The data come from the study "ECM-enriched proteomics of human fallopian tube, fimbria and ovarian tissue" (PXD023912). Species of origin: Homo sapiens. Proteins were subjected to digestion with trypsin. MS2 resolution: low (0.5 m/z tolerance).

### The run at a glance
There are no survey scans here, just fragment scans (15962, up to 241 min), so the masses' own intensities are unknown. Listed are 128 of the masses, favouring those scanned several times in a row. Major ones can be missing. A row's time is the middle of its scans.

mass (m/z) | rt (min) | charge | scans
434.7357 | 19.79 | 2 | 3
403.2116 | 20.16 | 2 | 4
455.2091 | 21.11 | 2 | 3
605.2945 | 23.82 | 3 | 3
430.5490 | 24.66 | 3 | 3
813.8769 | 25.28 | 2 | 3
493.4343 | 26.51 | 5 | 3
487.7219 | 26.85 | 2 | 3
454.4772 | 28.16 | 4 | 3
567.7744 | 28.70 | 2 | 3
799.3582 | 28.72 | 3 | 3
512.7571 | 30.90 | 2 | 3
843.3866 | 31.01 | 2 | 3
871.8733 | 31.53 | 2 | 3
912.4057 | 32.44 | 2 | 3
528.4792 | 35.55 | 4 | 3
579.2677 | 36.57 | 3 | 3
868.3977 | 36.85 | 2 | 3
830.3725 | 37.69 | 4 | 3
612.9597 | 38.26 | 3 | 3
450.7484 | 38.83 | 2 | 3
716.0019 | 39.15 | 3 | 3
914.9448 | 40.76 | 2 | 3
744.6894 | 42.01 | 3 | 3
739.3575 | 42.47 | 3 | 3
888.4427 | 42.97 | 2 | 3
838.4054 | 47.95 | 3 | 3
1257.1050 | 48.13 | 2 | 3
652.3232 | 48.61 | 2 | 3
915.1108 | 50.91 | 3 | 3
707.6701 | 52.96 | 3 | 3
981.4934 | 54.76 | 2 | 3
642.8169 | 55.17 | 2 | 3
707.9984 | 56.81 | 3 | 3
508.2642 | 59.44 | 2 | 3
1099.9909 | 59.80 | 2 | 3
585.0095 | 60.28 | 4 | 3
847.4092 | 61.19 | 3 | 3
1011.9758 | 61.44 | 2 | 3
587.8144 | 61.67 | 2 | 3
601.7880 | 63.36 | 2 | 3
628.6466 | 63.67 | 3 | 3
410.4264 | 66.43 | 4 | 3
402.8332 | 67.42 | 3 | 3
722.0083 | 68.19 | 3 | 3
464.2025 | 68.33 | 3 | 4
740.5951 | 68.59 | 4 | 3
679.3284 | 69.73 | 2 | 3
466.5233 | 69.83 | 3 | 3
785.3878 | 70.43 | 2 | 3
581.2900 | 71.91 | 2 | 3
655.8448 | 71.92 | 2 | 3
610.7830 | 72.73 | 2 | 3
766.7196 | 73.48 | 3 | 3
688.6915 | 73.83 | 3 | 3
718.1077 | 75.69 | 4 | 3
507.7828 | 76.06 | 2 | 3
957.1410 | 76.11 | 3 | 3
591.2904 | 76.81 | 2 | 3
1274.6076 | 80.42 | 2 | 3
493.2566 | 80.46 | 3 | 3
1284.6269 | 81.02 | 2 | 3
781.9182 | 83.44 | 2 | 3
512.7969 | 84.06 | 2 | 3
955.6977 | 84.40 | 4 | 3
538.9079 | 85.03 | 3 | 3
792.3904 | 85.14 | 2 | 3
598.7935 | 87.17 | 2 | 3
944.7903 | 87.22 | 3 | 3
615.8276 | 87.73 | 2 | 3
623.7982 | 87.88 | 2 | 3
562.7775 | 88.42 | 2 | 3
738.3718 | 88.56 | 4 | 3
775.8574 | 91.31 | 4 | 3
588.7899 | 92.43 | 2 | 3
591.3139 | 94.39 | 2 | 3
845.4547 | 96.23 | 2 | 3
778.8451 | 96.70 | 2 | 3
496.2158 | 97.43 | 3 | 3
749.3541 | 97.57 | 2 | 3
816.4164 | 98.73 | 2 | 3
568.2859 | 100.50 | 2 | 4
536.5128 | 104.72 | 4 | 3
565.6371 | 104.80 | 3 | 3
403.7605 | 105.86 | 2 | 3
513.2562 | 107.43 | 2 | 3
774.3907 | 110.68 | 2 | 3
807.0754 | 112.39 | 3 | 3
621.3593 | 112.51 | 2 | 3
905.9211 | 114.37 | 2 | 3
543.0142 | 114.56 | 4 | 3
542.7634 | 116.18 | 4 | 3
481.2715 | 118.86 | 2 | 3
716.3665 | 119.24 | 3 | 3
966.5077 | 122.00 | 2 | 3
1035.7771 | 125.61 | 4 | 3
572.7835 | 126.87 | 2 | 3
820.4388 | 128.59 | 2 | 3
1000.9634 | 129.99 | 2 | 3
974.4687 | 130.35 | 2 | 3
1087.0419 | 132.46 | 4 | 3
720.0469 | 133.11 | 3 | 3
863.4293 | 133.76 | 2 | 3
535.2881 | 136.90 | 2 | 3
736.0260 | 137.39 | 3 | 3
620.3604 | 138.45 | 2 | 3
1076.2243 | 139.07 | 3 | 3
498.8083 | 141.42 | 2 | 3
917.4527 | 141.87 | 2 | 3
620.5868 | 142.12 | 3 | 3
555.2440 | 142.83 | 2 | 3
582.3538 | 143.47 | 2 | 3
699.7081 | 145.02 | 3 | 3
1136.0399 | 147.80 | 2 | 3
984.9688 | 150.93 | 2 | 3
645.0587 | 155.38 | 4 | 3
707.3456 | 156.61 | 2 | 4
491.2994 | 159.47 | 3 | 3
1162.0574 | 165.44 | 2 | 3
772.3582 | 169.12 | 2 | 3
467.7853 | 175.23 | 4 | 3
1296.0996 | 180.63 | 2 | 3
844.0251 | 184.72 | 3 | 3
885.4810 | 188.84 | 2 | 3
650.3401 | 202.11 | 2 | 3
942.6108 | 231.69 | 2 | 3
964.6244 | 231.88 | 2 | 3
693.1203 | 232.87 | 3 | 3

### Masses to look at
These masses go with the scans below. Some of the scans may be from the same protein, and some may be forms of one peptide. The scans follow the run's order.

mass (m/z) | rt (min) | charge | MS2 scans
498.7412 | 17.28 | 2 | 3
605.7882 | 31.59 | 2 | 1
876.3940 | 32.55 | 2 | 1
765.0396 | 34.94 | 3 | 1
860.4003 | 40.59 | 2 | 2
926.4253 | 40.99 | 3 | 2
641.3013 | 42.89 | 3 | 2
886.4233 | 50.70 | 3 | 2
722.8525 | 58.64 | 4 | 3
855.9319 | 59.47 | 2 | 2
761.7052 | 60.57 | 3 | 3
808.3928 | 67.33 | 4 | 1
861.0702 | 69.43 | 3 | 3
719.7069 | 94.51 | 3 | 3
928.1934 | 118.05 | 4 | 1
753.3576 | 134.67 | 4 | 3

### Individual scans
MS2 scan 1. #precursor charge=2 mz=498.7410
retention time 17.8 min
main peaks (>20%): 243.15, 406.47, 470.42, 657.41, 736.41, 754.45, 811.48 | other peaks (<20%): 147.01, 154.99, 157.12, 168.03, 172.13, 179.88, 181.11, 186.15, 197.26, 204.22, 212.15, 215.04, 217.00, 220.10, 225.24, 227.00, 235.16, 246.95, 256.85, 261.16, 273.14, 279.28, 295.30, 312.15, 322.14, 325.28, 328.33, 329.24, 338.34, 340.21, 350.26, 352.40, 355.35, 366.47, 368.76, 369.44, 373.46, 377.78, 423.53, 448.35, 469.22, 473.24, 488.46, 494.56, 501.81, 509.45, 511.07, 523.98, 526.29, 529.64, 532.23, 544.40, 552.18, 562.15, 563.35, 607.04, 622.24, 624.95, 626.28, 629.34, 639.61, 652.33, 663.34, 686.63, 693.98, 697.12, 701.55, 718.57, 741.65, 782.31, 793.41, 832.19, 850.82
Ions assigned:
| m/z | ion |
|---|---|
| 204.22 | y2 +GK |
| 261.16 | y3 +G |
| 544.40 | y6 +GPE |
| 657.41 | y7 +P(+15.99) |
| 329.24 | y7²⁺ |
| 754.45 | y8 +P |
| 811.48 | y9 +G |
| 406.47 | y9²⁺ |
| 470.42 | y11²⁺ +GA |
| 243.15 | b4 |
| 340.21 | b5 +P |
| 736.41 | b9 |
| 526.29 | y6-H2O |
| 225.24 | b4-H2O |
| 322.14 | b5-H2O |
| 215.04 | a4 |
| 312.15 | a5 |
Best hit: GGAGPP(+15.99)GPEGGK
Assignment confidence: moderate
Competing matches: none in contention
From: Collagen alpha-1(III) chain (COL3A1, P02461), if the peptide is right

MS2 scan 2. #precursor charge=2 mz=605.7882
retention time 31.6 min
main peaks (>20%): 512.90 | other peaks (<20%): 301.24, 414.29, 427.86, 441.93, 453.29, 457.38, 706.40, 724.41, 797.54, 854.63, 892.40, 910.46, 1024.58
Ions assigned: none made
Best hit: no reliable match

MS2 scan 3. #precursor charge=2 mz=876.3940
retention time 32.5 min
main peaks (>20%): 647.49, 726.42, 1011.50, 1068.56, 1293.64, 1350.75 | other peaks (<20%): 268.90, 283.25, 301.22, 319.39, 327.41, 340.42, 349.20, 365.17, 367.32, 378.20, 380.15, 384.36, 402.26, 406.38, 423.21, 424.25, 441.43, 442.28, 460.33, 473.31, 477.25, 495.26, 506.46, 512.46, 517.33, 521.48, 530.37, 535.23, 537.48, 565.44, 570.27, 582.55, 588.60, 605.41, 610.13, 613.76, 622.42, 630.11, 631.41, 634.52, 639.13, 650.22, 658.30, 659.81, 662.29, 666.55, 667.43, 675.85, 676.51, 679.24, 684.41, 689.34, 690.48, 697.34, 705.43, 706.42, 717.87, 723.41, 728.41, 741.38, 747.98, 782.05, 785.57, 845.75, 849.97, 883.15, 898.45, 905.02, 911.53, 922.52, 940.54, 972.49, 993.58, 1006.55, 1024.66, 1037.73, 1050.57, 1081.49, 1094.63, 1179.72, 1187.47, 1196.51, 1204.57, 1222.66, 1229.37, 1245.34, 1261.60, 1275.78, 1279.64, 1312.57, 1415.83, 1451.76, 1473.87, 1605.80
Ions assigned:
| m/z | ion |
|---|---|
| 319.39 | y3 +GDK |
| 473.31 | y5 +PG |
| 530.37 | y6 +G |
| 631.41 | y7 +T |
| 728.41 | y8 +P |
| 785.57 | y9 +G |
| 898.45 | y10 +P(+15.99) |
| 1011.50 | y11 +P(+15.99) |
| 506.46 | y11²⁺ |
| 1068.56 | y12 +G |
| 1293.64 | y14 +PQ |
| 647.49 | y14²⁺ |
| 1350.75 | y15 +G |
| 675.85 | y15²⁺ |
| 1451.76 | y16 +T |
| 726.42 | y16²⁺ |
| 402.26 | b4 |
| 684.41 | b7 +GPQ |
| 741.38 | b8 +G |
| 1222.66 | b13 |
| 1279.64 | b14 +G |
| 1605.80 | b18 |
| 993.58 | y11-H2O |
| 1050.57 | y12-H2O |
| 283.25 | b3-H2O |
| 442.28 | b5-NH3 |
| 723.41 | b8-H2O |
| 1006.55 | b11-H2O |
| 1204.57 | b13-H2O |
| 1261.60 | b14-H2O |
| 1415.83 | b16-H2O |
Best hit: NGETGPQGP(+15.99)P(+15.99)GPTGPGGDK
Assignment confidence: strong
Competing matches: none in contention
From: Collagen alpha-1(III) chain (COL3A1, P02461)

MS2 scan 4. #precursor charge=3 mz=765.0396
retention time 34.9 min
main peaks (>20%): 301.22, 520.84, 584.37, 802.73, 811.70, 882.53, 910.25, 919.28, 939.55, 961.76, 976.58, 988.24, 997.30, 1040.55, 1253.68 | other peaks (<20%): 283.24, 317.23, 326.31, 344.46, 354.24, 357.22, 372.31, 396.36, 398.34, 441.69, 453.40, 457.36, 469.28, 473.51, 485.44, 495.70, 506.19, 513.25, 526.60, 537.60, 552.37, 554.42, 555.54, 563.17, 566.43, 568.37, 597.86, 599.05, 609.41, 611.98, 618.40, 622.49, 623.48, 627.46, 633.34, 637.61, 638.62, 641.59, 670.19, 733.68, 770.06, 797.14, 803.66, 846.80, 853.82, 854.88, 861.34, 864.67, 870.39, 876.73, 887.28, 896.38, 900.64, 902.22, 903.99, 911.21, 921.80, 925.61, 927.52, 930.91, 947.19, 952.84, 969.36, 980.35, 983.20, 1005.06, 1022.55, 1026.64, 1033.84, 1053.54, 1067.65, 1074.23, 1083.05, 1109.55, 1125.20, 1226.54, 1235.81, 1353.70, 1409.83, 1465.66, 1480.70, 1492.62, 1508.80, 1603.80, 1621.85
Ions assigned:
| m/z | ion |
|---|---|
| 301.22 | y3 +PGK |
| 457.36 | y5 +GV |
| 870.39 | y10 |
| 927.52 | y11 +G |
| 1040.55 | y12 +P(+15.99) |
| 520.84 | y12²⁺ |
| 1226.54 | y14 +GE |
| 961.76 | y21²⁺ |
| 641.59 | y21³⁺ |
| 1005.06 | y22²⁺ +S |
| 372.31 | b5 |
| 939.55 | b11 |
| 1067.65 | b12 +K |
| 1253.68 | b14 +GE |
| 627.46 | b14²⁺ |
| 1480.70 | b17 +P(+15.99)GG |
| 919.28 | b21²⁺ |
| 997.30 | b23²⁺ +GV |
| 1074.23 | b25²⁺ +PG |
| 283.24 | y3-H2O |
| 1022.55 | y12-H2O |
| 1109.55 | y25-H2O²⁺ |
| 354.24 | b5-H2O |
| 988.24 | b23-H2O²⁺ |
Best hit: GGLGSP(+15.99)GPKGDKGEP(+15.99)GGP(+15.99)GADGVPGK
Assignment confidence: moderate
Competing matches: none in contention
From: Collagen alpha-1(III) chain (COL3A1, P02461), if the peptide is right

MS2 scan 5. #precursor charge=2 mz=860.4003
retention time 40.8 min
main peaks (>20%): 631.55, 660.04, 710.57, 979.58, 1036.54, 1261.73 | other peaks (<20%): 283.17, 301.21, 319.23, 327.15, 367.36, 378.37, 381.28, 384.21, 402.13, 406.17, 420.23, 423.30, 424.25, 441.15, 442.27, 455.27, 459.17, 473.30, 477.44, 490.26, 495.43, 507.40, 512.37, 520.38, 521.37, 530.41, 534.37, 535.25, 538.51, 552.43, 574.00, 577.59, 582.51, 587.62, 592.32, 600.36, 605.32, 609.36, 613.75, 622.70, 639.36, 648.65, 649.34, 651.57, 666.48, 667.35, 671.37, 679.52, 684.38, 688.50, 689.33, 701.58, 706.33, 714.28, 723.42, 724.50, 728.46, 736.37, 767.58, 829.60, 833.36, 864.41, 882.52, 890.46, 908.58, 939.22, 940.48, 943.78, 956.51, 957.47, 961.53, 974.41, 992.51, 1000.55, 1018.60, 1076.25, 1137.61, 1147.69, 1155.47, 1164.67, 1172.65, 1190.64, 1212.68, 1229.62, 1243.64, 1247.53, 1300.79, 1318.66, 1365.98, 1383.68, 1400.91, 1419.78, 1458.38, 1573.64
Relative to scan 3, this peptide measures about 31.99 Da lighter. Recurring here: that scan's b7, y5, y6 and y8. Moved by the same mass, divided by the ion's charge: scan 3's b13 to 1190.64, b14 to 1247.53, b18 to 1573.64, y11 to 979.58, y11²⁺ to 490.26.
Ions assigned:
| m/z | ion |
|---|---|
| 473.30 | y5 |
| 530.41 | y6 +G |
| 728.46 | y8 +PT |
| 882.52 | y10 +PG |
| 979.58 | y11 +P |
| 490.26 | y11²⁺ |
| 1036.54 | y12 +G |
| 1261.73 | y14 +PQ |
| 1318.66 | y15 +G |
| 660.04 | y15²⁺ |
| 1419.78 | y16 +T |
| 710.57 | y16²⁺ |
| 684.38 | b7 |
| 992.51 | b11 |
| 1190.64 | b13 +PT |
| 1247.53 | b14 +G |
| 1573.64 | b18 |
| 512.37 | y6-H2O |
| 767.58 | y9-H2O |
| 961.53 | y11-H2O |
| 1018.60 | y12-H2O |
| 1147.69 | y13-NH3 |
| 384.21 | b4-H2O |
| 441.15 | b5-H2O |
| 666.48 | b7-H2O |
| 723.42 | b8-H2O |
| 1172.65 | b13-H2O |
| 1229.62 | b14-H2O |
| 1383.68 | b16-H2O |
| 631.55 | y14²⁺ or y7 |
Best hit: NGETGPQGPPGPTGPGGDK
Assignment confidence: very strong
Competing matches: none in contention
From: Collagen alpha-1(III) chain (COL3A1, P02461)

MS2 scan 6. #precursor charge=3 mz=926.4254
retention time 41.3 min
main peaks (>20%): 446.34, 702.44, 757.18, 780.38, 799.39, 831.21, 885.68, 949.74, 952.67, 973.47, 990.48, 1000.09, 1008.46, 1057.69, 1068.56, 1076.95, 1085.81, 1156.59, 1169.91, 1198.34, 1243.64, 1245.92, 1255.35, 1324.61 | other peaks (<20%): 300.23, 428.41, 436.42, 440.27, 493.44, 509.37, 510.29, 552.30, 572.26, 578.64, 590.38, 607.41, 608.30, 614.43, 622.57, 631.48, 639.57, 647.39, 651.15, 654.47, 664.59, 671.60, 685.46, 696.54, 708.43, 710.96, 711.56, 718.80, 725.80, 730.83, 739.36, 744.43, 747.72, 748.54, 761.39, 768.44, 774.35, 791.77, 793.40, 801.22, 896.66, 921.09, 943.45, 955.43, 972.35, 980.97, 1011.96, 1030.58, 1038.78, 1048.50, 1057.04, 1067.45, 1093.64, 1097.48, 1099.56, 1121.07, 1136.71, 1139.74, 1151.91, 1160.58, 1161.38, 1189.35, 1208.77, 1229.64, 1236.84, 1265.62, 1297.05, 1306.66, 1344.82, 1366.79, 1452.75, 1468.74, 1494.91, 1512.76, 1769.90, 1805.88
Ions assigned:
| m/z | ion |
|---|---|
| 446.34 | y4 |
| 631.48 | y6 +GQ |
| 702.44 | y7 +A |
| 1099.56 | y11 |
| 1156.59 | y12 +G |
| 1243.64 | y13 +S |
| 622.57 | y13²⁺ |
| 1512.76 | y16 +P(+15.99)GV |
| 757.18 | y16²⁺ |
| 1769.90 | y19 +P(+15.99)GS |
| 885.68 | y19²⁺ |
| 921.09 | y20²⁺ +A |
| 949.74 | y21²⁺ +G |
| 1000.09 | y22²⁺ +T |
| 1057.04 | y23²⁺ +N |
| 1085.81 | y24²⁺ +G |
| 1121.07 | y25²⁺ +A |
| 1169.91 | y26²⁺ +P |
| 780.38 | y26³⁺ |
| 1198.34 | y27²⁺ +G |
| 440.27 | b5 |
| 1008.46 | b12 |
| 1265.62 | b15 +P(+15.99)GS |
| 952.67 | b22²⁺ |
| 980.97 | b23²⁺ +G |
| 1038.78 | b24²⁺ +D |
| 1324.61 | y14-H2O |
| 647.39 | b8-H2O |
| 761.39 | b9-H2O |
| 990.48 | b12-H2O |
| 943.45 | b22-H2O²⁺ |
| 1093.64 | b26-H2O²⁺ |
| 799.39 | y27³⁺ or y8-H2O |
| 1160.58 | b14-H2O or y26-H2O²⁺ |
Best hit: DGPP(+15.99)GPAGNTGAP(+15.99)GSP(+15.99)GVSGPKGDAGQP(+15.99)GEK
Assignment confidence: moderate
Competing matches: none in contention
From: Collagen alpha-1(III) chain (COL3A1, P02461), if the peptide is right

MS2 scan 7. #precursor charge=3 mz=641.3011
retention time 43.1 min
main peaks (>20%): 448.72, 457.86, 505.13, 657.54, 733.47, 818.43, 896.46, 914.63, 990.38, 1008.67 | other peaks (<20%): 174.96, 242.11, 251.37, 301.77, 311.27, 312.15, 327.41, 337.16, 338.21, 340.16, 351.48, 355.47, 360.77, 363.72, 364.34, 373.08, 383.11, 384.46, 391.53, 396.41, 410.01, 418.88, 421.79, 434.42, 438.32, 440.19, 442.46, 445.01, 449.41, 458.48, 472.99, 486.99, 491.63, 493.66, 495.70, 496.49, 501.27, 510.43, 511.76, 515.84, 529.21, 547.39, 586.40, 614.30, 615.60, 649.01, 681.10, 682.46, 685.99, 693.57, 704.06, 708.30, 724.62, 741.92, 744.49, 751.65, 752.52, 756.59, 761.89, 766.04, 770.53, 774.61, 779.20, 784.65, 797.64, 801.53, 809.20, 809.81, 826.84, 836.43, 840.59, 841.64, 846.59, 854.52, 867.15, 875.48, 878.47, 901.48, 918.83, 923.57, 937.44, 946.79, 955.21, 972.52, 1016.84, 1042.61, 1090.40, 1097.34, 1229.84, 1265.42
Ions assigned:
| m/z | ion |
|---|---|
| 657.54 | y7 |
| 744.49 | y8 +S |
| 801.53 | y9 +G |
| 914.63 | y10 +P(+15.99) |
| 457.86 | y10²⁺ |
| 493.66 | y11²⁺ +A |
| 1042.61 | y12 +G |
| 693.57 | y16²⁺ |
| 741.92 | y17²⁺ +P |
| 826.84 | y19²⁺ +P(+15.99)G |
| 875.48 | y20²⁺ +P |
| 440.19 | b5 |
| 937.44 | b11 |
| 1008.67 | b12 +A |
| 505.13 | b12²⁺ |
| 649.01 | y15-H2O²⁺ |
Best hit: DGPP(+15.99)GPAGNTGAP(+15.99)GSP(+15.99)GVSGPK
Assignment confidence: moderate
Competing matches: DGPP(+15.99)GPAGNTGAP(+15.99)GSPGVSGP(+15.99)K (very weak)
The doubt is over which residue is modified.
From: Collagen alpha-1(III) chain (COL3A1, P02461), if the peptide is right

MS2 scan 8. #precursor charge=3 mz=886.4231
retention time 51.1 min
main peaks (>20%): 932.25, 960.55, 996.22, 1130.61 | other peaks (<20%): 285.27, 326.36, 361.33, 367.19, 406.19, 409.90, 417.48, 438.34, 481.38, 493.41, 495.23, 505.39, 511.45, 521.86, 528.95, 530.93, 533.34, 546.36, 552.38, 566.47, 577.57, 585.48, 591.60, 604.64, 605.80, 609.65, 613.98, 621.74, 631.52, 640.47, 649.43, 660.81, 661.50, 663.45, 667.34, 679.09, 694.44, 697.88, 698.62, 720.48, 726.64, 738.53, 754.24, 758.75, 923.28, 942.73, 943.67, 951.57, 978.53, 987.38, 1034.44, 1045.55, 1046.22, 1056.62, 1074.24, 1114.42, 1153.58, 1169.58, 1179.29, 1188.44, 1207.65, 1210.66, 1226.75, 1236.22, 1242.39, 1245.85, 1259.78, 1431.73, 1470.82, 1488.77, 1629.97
Ions assigned: none made
Best hit: unknown

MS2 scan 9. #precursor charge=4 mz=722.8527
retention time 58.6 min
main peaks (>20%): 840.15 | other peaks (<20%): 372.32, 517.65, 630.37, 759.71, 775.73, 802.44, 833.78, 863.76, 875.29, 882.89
Ions assigned:
| m/z | ion |
|---|---|
| 775.73 | y16²⁺ |
| 875.29 | y19²⁺ +AGA |
| 759.71 | y25³⁺ |
| 882.89 | y30³⁺ |
| 372.32 | b5 |
Best hit: GDAGAP(+15.99)GAP(+15.99)GGKGDAGAP(+15.99)GERGPP(+15.99)GLAGAP(+15.99)GLR
Assignment confidence: very weak
Competing matches: none in contention
From: Collagen alpha-1(III) chain (COL3A1, P02461), if the peptide is right

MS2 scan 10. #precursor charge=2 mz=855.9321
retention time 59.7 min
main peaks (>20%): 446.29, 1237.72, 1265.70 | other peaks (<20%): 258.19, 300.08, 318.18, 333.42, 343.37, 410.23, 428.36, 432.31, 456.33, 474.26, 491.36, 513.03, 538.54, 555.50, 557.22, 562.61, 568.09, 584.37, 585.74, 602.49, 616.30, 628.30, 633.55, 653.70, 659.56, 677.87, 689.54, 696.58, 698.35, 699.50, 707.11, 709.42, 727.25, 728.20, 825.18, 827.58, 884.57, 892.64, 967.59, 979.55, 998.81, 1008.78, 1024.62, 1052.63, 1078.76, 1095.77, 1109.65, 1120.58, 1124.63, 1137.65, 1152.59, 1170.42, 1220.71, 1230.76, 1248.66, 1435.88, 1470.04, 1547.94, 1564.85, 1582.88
Ions assigned:
| m/z | ion |
|---|---|
| 616.30 | y6 |
| 1052.63 | y11 |
| 1109.65 | y12 +G |
| 1470.04 | y15 +GFR |
| 602.49 | b6 |
| 659.56 | b7 +G |
| 1095.77 | b12 |
| 1152.59 | b13 +G |
| 1435.88 | b16 +IP(+15.99)G |
| 1237.72 | a14 |
| 446.29 | y4 or b5 |
| 827.58 | y8 or b9 |
| 884.57 | y9 or b10 |
| 1248.66 | b14-NH3 or y13-NH3 |
| 1265.70 | y13 or b14 |
Best hit: GAP(+15.99)GFRGPAGPNGIP(+15.99)GEK
Assignment confidence: weak
Competing matches: none in contention
From: Collagen alpha-1(III) chain (COL3A1, P02461), if the peptide is right

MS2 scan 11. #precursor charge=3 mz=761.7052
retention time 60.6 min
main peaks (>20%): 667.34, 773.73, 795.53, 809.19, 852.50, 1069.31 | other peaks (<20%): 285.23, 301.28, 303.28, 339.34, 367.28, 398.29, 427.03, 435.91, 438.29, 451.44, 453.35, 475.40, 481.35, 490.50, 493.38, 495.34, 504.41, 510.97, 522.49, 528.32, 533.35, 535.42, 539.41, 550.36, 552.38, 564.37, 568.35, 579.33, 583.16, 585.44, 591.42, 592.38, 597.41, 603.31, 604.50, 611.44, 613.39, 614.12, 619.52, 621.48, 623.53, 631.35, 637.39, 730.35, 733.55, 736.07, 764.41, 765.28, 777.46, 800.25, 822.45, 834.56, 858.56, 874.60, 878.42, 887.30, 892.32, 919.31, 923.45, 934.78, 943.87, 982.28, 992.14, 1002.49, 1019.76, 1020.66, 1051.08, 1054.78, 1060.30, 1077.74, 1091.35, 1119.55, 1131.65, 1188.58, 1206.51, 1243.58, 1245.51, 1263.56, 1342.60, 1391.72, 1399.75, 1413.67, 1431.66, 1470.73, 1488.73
Ions assigned:
| m/z | ion |
|---|---|
| 528.32 | y5 |
| 585.44 | y6 +G |
| 795.53 | y8 +PP(+15.99) |
| 852.50 | y9 +G |
| 510.97 | y11²⁺ +PA |
| 539.41 | y12²⁺ +G |
| 1391.72 | y16 |
| 773.73 | y18²⁺ +GP |
| 809.19 | y19²⁺ +A |
| 992.14 | y23²⁺ |
| 667.34 | b8 |
| 1119.55 | b14 |
| 1206.51 | b15 +S |
| 1263.56 | b16 +G |
| 1431.66 | b18 +PA |
| 1019.76 | b25²⁺ |
| 1069.31 | b26²⁺ +V |
| 1188.58 | b15-H2O |
| 1342.60 | b17-H2O |
| 398.29 | b5 or y8²⁺ |
| 800.25 | y19-H2O²⁺ or y19-NH3²⁺ |
| 1488.73 | y17 or b19 |
Best hit: GEGGPP(+15.99)GVAGPP(+15.99)GGSGPAGPP(+15.99)GPQGVK
Assignment confidence: weak
Competing matches: GEGGP(+15.99)PGVAGPP(+15.99)GGSGPAGPP(+15.99)GPQGVK (very weak)
The doubt is over which residue is modified.
From: Collagen alpha-1(III) chain (COL3A1, P02461), if the peptide is right

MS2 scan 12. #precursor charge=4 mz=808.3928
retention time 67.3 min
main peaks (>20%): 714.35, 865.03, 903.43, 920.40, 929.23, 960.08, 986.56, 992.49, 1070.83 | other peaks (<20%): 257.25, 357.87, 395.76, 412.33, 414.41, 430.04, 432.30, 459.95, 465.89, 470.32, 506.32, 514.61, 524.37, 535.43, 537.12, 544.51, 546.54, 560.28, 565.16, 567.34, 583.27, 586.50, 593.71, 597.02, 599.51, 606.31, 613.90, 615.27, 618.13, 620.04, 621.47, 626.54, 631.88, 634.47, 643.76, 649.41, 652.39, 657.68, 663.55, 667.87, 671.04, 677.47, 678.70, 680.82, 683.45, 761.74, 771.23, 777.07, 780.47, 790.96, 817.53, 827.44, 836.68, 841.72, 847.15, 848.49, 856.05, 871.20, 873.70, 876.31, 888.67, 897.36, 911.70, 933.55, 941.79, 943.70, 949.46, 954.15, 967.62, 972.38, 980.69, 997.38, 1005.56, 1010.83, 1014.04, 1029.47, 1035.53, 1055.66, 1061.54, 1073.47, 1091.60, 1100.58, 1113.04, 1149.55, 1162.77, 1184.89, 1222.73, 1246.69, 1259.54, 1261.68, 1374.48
Ions assigned:
| m/z | ion |
|---|---|
| 714.35 | y7 |
| 836.68 | y17²⁺ |
| 865.03 | y18²⁺ +G |
| 929.23 | y19²⁺ +Q |
| 1014.04 | y21²⁺ +GL |
| 1070.83 | y22²⁺ +P(+15.99) |
| 1149.55 | y24²⁺ +GT |
| 903.43 | y29³⁺ |
| 960.08 | y31³⁺ +P(+15.99)G |
| 992.49 | y32³⁺ +P |
| 524.37 | b7 |
| 933.55 | b12 |
| 1091.60 | b14 +GT |
| 1261.68 | b16 +P(+15.99)G |
| 780.47 | b19²⁺ +LQG |
| 897.36 | y29-H2O³⁺ |
| 506.32 | b7-H2O |
| 920.40 | y19-H2O²⁺ or y19-NH3²⁺ |
| 986.56 | b23-H2O²⁺ or y32-H2O³⁺ |
| 1073.47 | b24²⁺ or b14-H2O |
Best hit: GAAGPP(+15.99)GPP(+15.99)GAAGTP(+15.99)GLQGMP(+15.99)GERGGLGSP(+15.99)GPKGDK
Assignment confidence: weak
Competing matches: GAAGPP(+15.99)GP(+15.99)PGAAGTP(+15.99)GLQGMP(+15.99)GERGGLGSP(+15.99)GPKGDK (very weak); GAAGPP(+15.99)GPP(+15.99)GAAGTP(+15.99)GLQGMPGERGGLGSP(+15.99)GP(+15.99)KGDK (very weak)
The doubt is over which residue is modified.
From: Collagen alpha-1(III) chain (COL3A1, P02461), if the peptide is right

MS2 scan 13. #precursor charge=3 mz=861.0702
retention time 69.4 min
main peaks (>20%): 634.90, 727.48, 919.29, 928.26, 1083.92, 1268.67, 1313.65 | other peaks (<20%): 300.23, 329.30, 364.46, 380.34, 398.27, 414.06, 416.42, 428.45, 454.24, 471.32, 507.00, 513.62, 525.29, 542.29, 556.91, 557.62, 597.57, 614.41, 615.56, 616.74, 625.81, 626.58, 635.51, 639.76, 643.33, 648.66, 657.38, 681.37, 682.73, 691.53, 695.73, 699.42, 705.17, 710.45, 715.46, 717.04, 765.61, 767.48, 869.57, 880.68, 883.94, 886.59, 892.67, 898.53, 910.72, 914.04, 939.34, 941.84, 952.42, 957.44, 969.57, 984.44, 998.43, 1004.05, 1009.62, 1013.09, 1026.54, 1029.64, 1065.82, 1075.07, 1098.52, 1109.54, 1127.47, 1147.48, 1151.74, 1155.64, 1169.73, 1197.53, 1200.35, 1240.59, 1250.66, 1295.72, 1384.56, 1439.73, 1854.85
Ions assigned: none made
Best hit: unknown

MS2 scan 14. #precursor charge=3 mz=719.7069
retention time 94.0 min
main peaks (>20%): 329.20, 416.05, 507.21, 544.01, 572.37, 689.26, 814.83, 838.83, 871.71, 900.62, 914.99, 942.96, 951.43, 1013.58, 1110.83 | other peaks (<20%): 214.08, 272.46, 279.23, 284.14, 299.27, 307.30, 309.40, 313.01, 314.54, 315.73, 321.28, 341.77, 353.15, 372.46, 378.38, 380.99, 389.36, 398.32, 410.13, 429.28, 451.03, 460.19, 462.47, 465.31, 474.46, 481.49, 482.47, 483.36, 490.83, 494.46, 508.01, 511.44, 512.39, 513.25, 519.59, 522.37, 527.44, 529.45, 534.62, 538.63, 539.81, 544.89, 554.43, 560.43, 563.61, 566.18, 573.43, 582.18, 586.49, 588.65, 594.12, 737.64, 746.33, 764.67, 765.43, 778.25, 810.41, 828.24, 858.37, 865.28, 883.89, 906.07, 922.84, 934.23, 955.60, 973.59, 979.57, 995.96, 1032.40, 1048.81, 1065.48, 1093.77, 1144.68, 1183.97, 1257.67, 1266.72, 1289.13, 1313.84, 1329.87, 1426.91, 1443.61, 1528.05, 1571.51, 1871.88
Ions assigned:
| m/z | ion |
|---|---|
| 329.20 | y3 +GPR |
| 416.05 | y4 +S |
| 529.45 | y5 +I |
| 586.49 | y6 +G |
| 900.62 | y9 +GEQ |
| 1013.58 | y10 +I |
| 810.41 | y17²⁺ |
| 838.83 | y18²⁺ +G |
| 922.84 | y20²⁺ +PA |
| 951.43 | y21²⁺ +G |
| 1144.68 | b14 |
| 572.37 | b14²⁺ |
| 1257.67 | b15 +I |
| 1443.61 | b17 +GE |
| 814.83 | b19²⁺ +QG |
| 871.71 | b20²⁺ +I |
| 914.99 | b21²⁺ +S |
| 398.32 | y4-H2O |
| 512.39 | y5-NH3 |
| 465.31 | b6-NH3 |
| 522.37 | b7-NH3 |
| 746.33 | b10-H2O |
| 906.07 | b21-H2O²⁺ |
| 507.21 | y10²⁺ or b13-H2O²⁺ |
| 689.26 | b9-H2O or y14-NH3²⁺ |
Best hit: GAQGPAGPAGPP(+15.99)GLIGEQGISGPR
Assignment confidence: moderate
Competing matches: none in contention
From: Collagen alpha-3(VI) chain (COL6A3, P12111), if the peptide is right

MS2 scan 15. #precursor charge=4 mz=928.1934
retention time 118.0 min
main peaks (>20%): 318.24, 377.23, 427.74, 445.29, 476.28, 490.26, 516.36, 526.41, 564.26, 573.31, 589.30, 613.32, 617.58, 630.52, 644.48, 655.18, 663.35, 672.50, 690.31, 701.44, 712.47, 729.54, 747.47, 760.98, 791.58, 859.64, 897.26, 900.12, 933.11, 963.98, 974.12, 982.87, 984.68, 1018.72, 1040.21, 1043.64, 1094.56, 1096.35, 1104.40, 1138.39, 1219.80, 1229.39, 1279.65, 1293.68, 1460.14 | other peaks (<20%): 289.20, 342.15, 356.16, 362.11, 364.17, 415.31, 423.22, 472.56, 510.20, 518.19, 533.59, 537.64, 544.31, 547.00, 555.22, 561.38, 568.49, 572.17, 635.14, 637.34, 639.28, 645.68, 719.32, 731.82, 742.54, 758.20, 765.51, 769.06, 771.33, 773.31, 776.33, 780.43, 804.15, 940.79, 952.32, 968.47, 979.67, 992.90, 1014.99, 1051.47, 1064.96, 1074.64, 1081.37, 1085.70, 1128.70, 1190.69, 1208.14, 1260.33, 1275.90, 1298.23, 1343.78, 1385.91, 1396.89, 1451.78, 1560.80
Ions assigned:
| m/z | ion |
|---|---|
| 589.30 | y5 |
| 968.47 | y8 +YTD |
| 1138.39 | y10 +VA |
| 1343.78 | y25²⁺ |
| 982.87 | y27³⁺ +YP |
| 1064.96 | b19²⁺ |
| 1128.70 | b21²⁺ +GA |
| 362.11 | b3-NH3 |
Best hit: QFCQTVGYPCVVRPSYVLSGAAMNVAYTDGDLER
Assignment confidence: moderate
Competing matches: none in contention
From: Multifunctional protein CAD (CAD, P27708), if the peptide is right

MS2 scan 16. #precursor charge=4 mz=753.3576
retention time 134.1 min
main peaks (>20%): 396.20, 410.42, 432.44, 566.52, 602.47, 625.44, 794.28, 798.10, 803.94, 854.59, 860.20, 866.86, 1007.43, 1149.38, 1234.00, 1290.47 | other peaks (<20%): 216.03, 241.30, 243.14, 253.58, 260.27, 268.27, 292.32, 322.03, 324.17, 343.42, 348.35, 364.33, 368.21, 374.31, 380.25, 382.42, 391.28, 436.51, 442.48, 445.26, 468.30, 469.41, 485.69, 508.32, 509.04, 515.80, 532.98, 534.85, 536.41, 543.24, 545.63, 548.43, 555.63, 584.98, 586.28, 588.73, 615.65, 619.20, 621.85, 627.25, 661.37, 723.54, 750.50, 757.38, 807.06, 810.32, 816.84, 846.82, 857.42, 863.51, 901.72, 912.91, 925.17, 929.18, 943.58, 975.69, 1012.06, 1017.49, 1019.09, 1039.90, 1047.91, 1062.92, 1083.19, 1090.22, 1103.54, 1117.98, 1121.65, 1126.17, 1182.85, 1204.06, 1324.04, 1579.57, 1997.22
Ions assigned: none made
Best hit: unidentified

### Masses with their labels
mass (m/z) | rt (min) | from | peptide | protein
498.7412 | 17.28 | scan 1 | GGAGPP(+15.99)GPEGGK (uncertain) | COL3A1, if the peptide is right
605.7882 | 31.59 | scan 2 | unassigned | -
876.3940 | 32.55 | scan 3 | NGETGPQGP(+15.99)P(+15.99)GPTGPGGDK | COL3A1
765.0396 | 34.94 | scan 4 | GGLGSP(+15.99)GPKGDKGEP(+15.99)GGP(+15.99)GADGVPGK (uncertain) | COL3A1, if the peptide is right
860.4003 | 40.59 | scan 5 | NGETGPQGPPGPTGPGGDK | COL3A1
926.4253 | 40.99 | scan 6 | DGPP(+15.99)GPAGNTGAP(+15.99)GSP(+15.99)GVSGPKGDAGQP(+15.99)GEK (uncertain) | COL3A1, if the peptide is right
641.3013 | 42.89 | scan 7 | DGPP(+15.99)GPAGNTGAP(+15.99)GSP(+15.99)GVSGPK (uncertain) | COL3A1, if the peptide is right
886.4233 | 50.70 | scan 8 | unassigned | -
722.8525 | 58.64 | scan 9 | GDAGAP(+15.99)GAP(+15.99)GGKGDAGAP(+15.99)GERGPP(+15.99)GLAGAP(+15.99)GLR (only a guess) | COL3A1, if the peptide is right
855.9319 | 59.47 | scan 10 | GAP(+15.99)GFRGPAGPNGIP(+15.99)GEK (only a guess) | COL3A1, if the peptide is right
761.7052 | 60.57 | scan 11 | GEGGPP(+15.99)GVAGPP(+15.99)GGSGPAGPP(+15.99)GPQGVK (uncertain) | COL3A1, if the peptide is right
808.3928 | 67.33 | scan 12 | GAAGPP(+15.99)GPP(+15.99)GAAGTP(+15.99)GLQGMP(+15.99)GERGGLGSP(+15.99)GPKGDK (uncertain) | COL3A1, if the peptide is right
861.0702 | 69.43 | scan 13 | unassigned | -
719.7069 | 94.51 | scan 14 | GAQGPAGPAGPP(+15.99)GLIGEQGISGPR (uncertain) | COL6A3, if the peptide is right
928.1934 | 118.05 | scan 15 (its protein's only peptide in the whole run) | QFCQTVGYPCVVRPSYVLSGAAMNVAYTDGDLER (uncertain) | CAD, if the peptide is right (rests on one peptide)
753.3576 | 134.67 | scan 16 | unassigned | -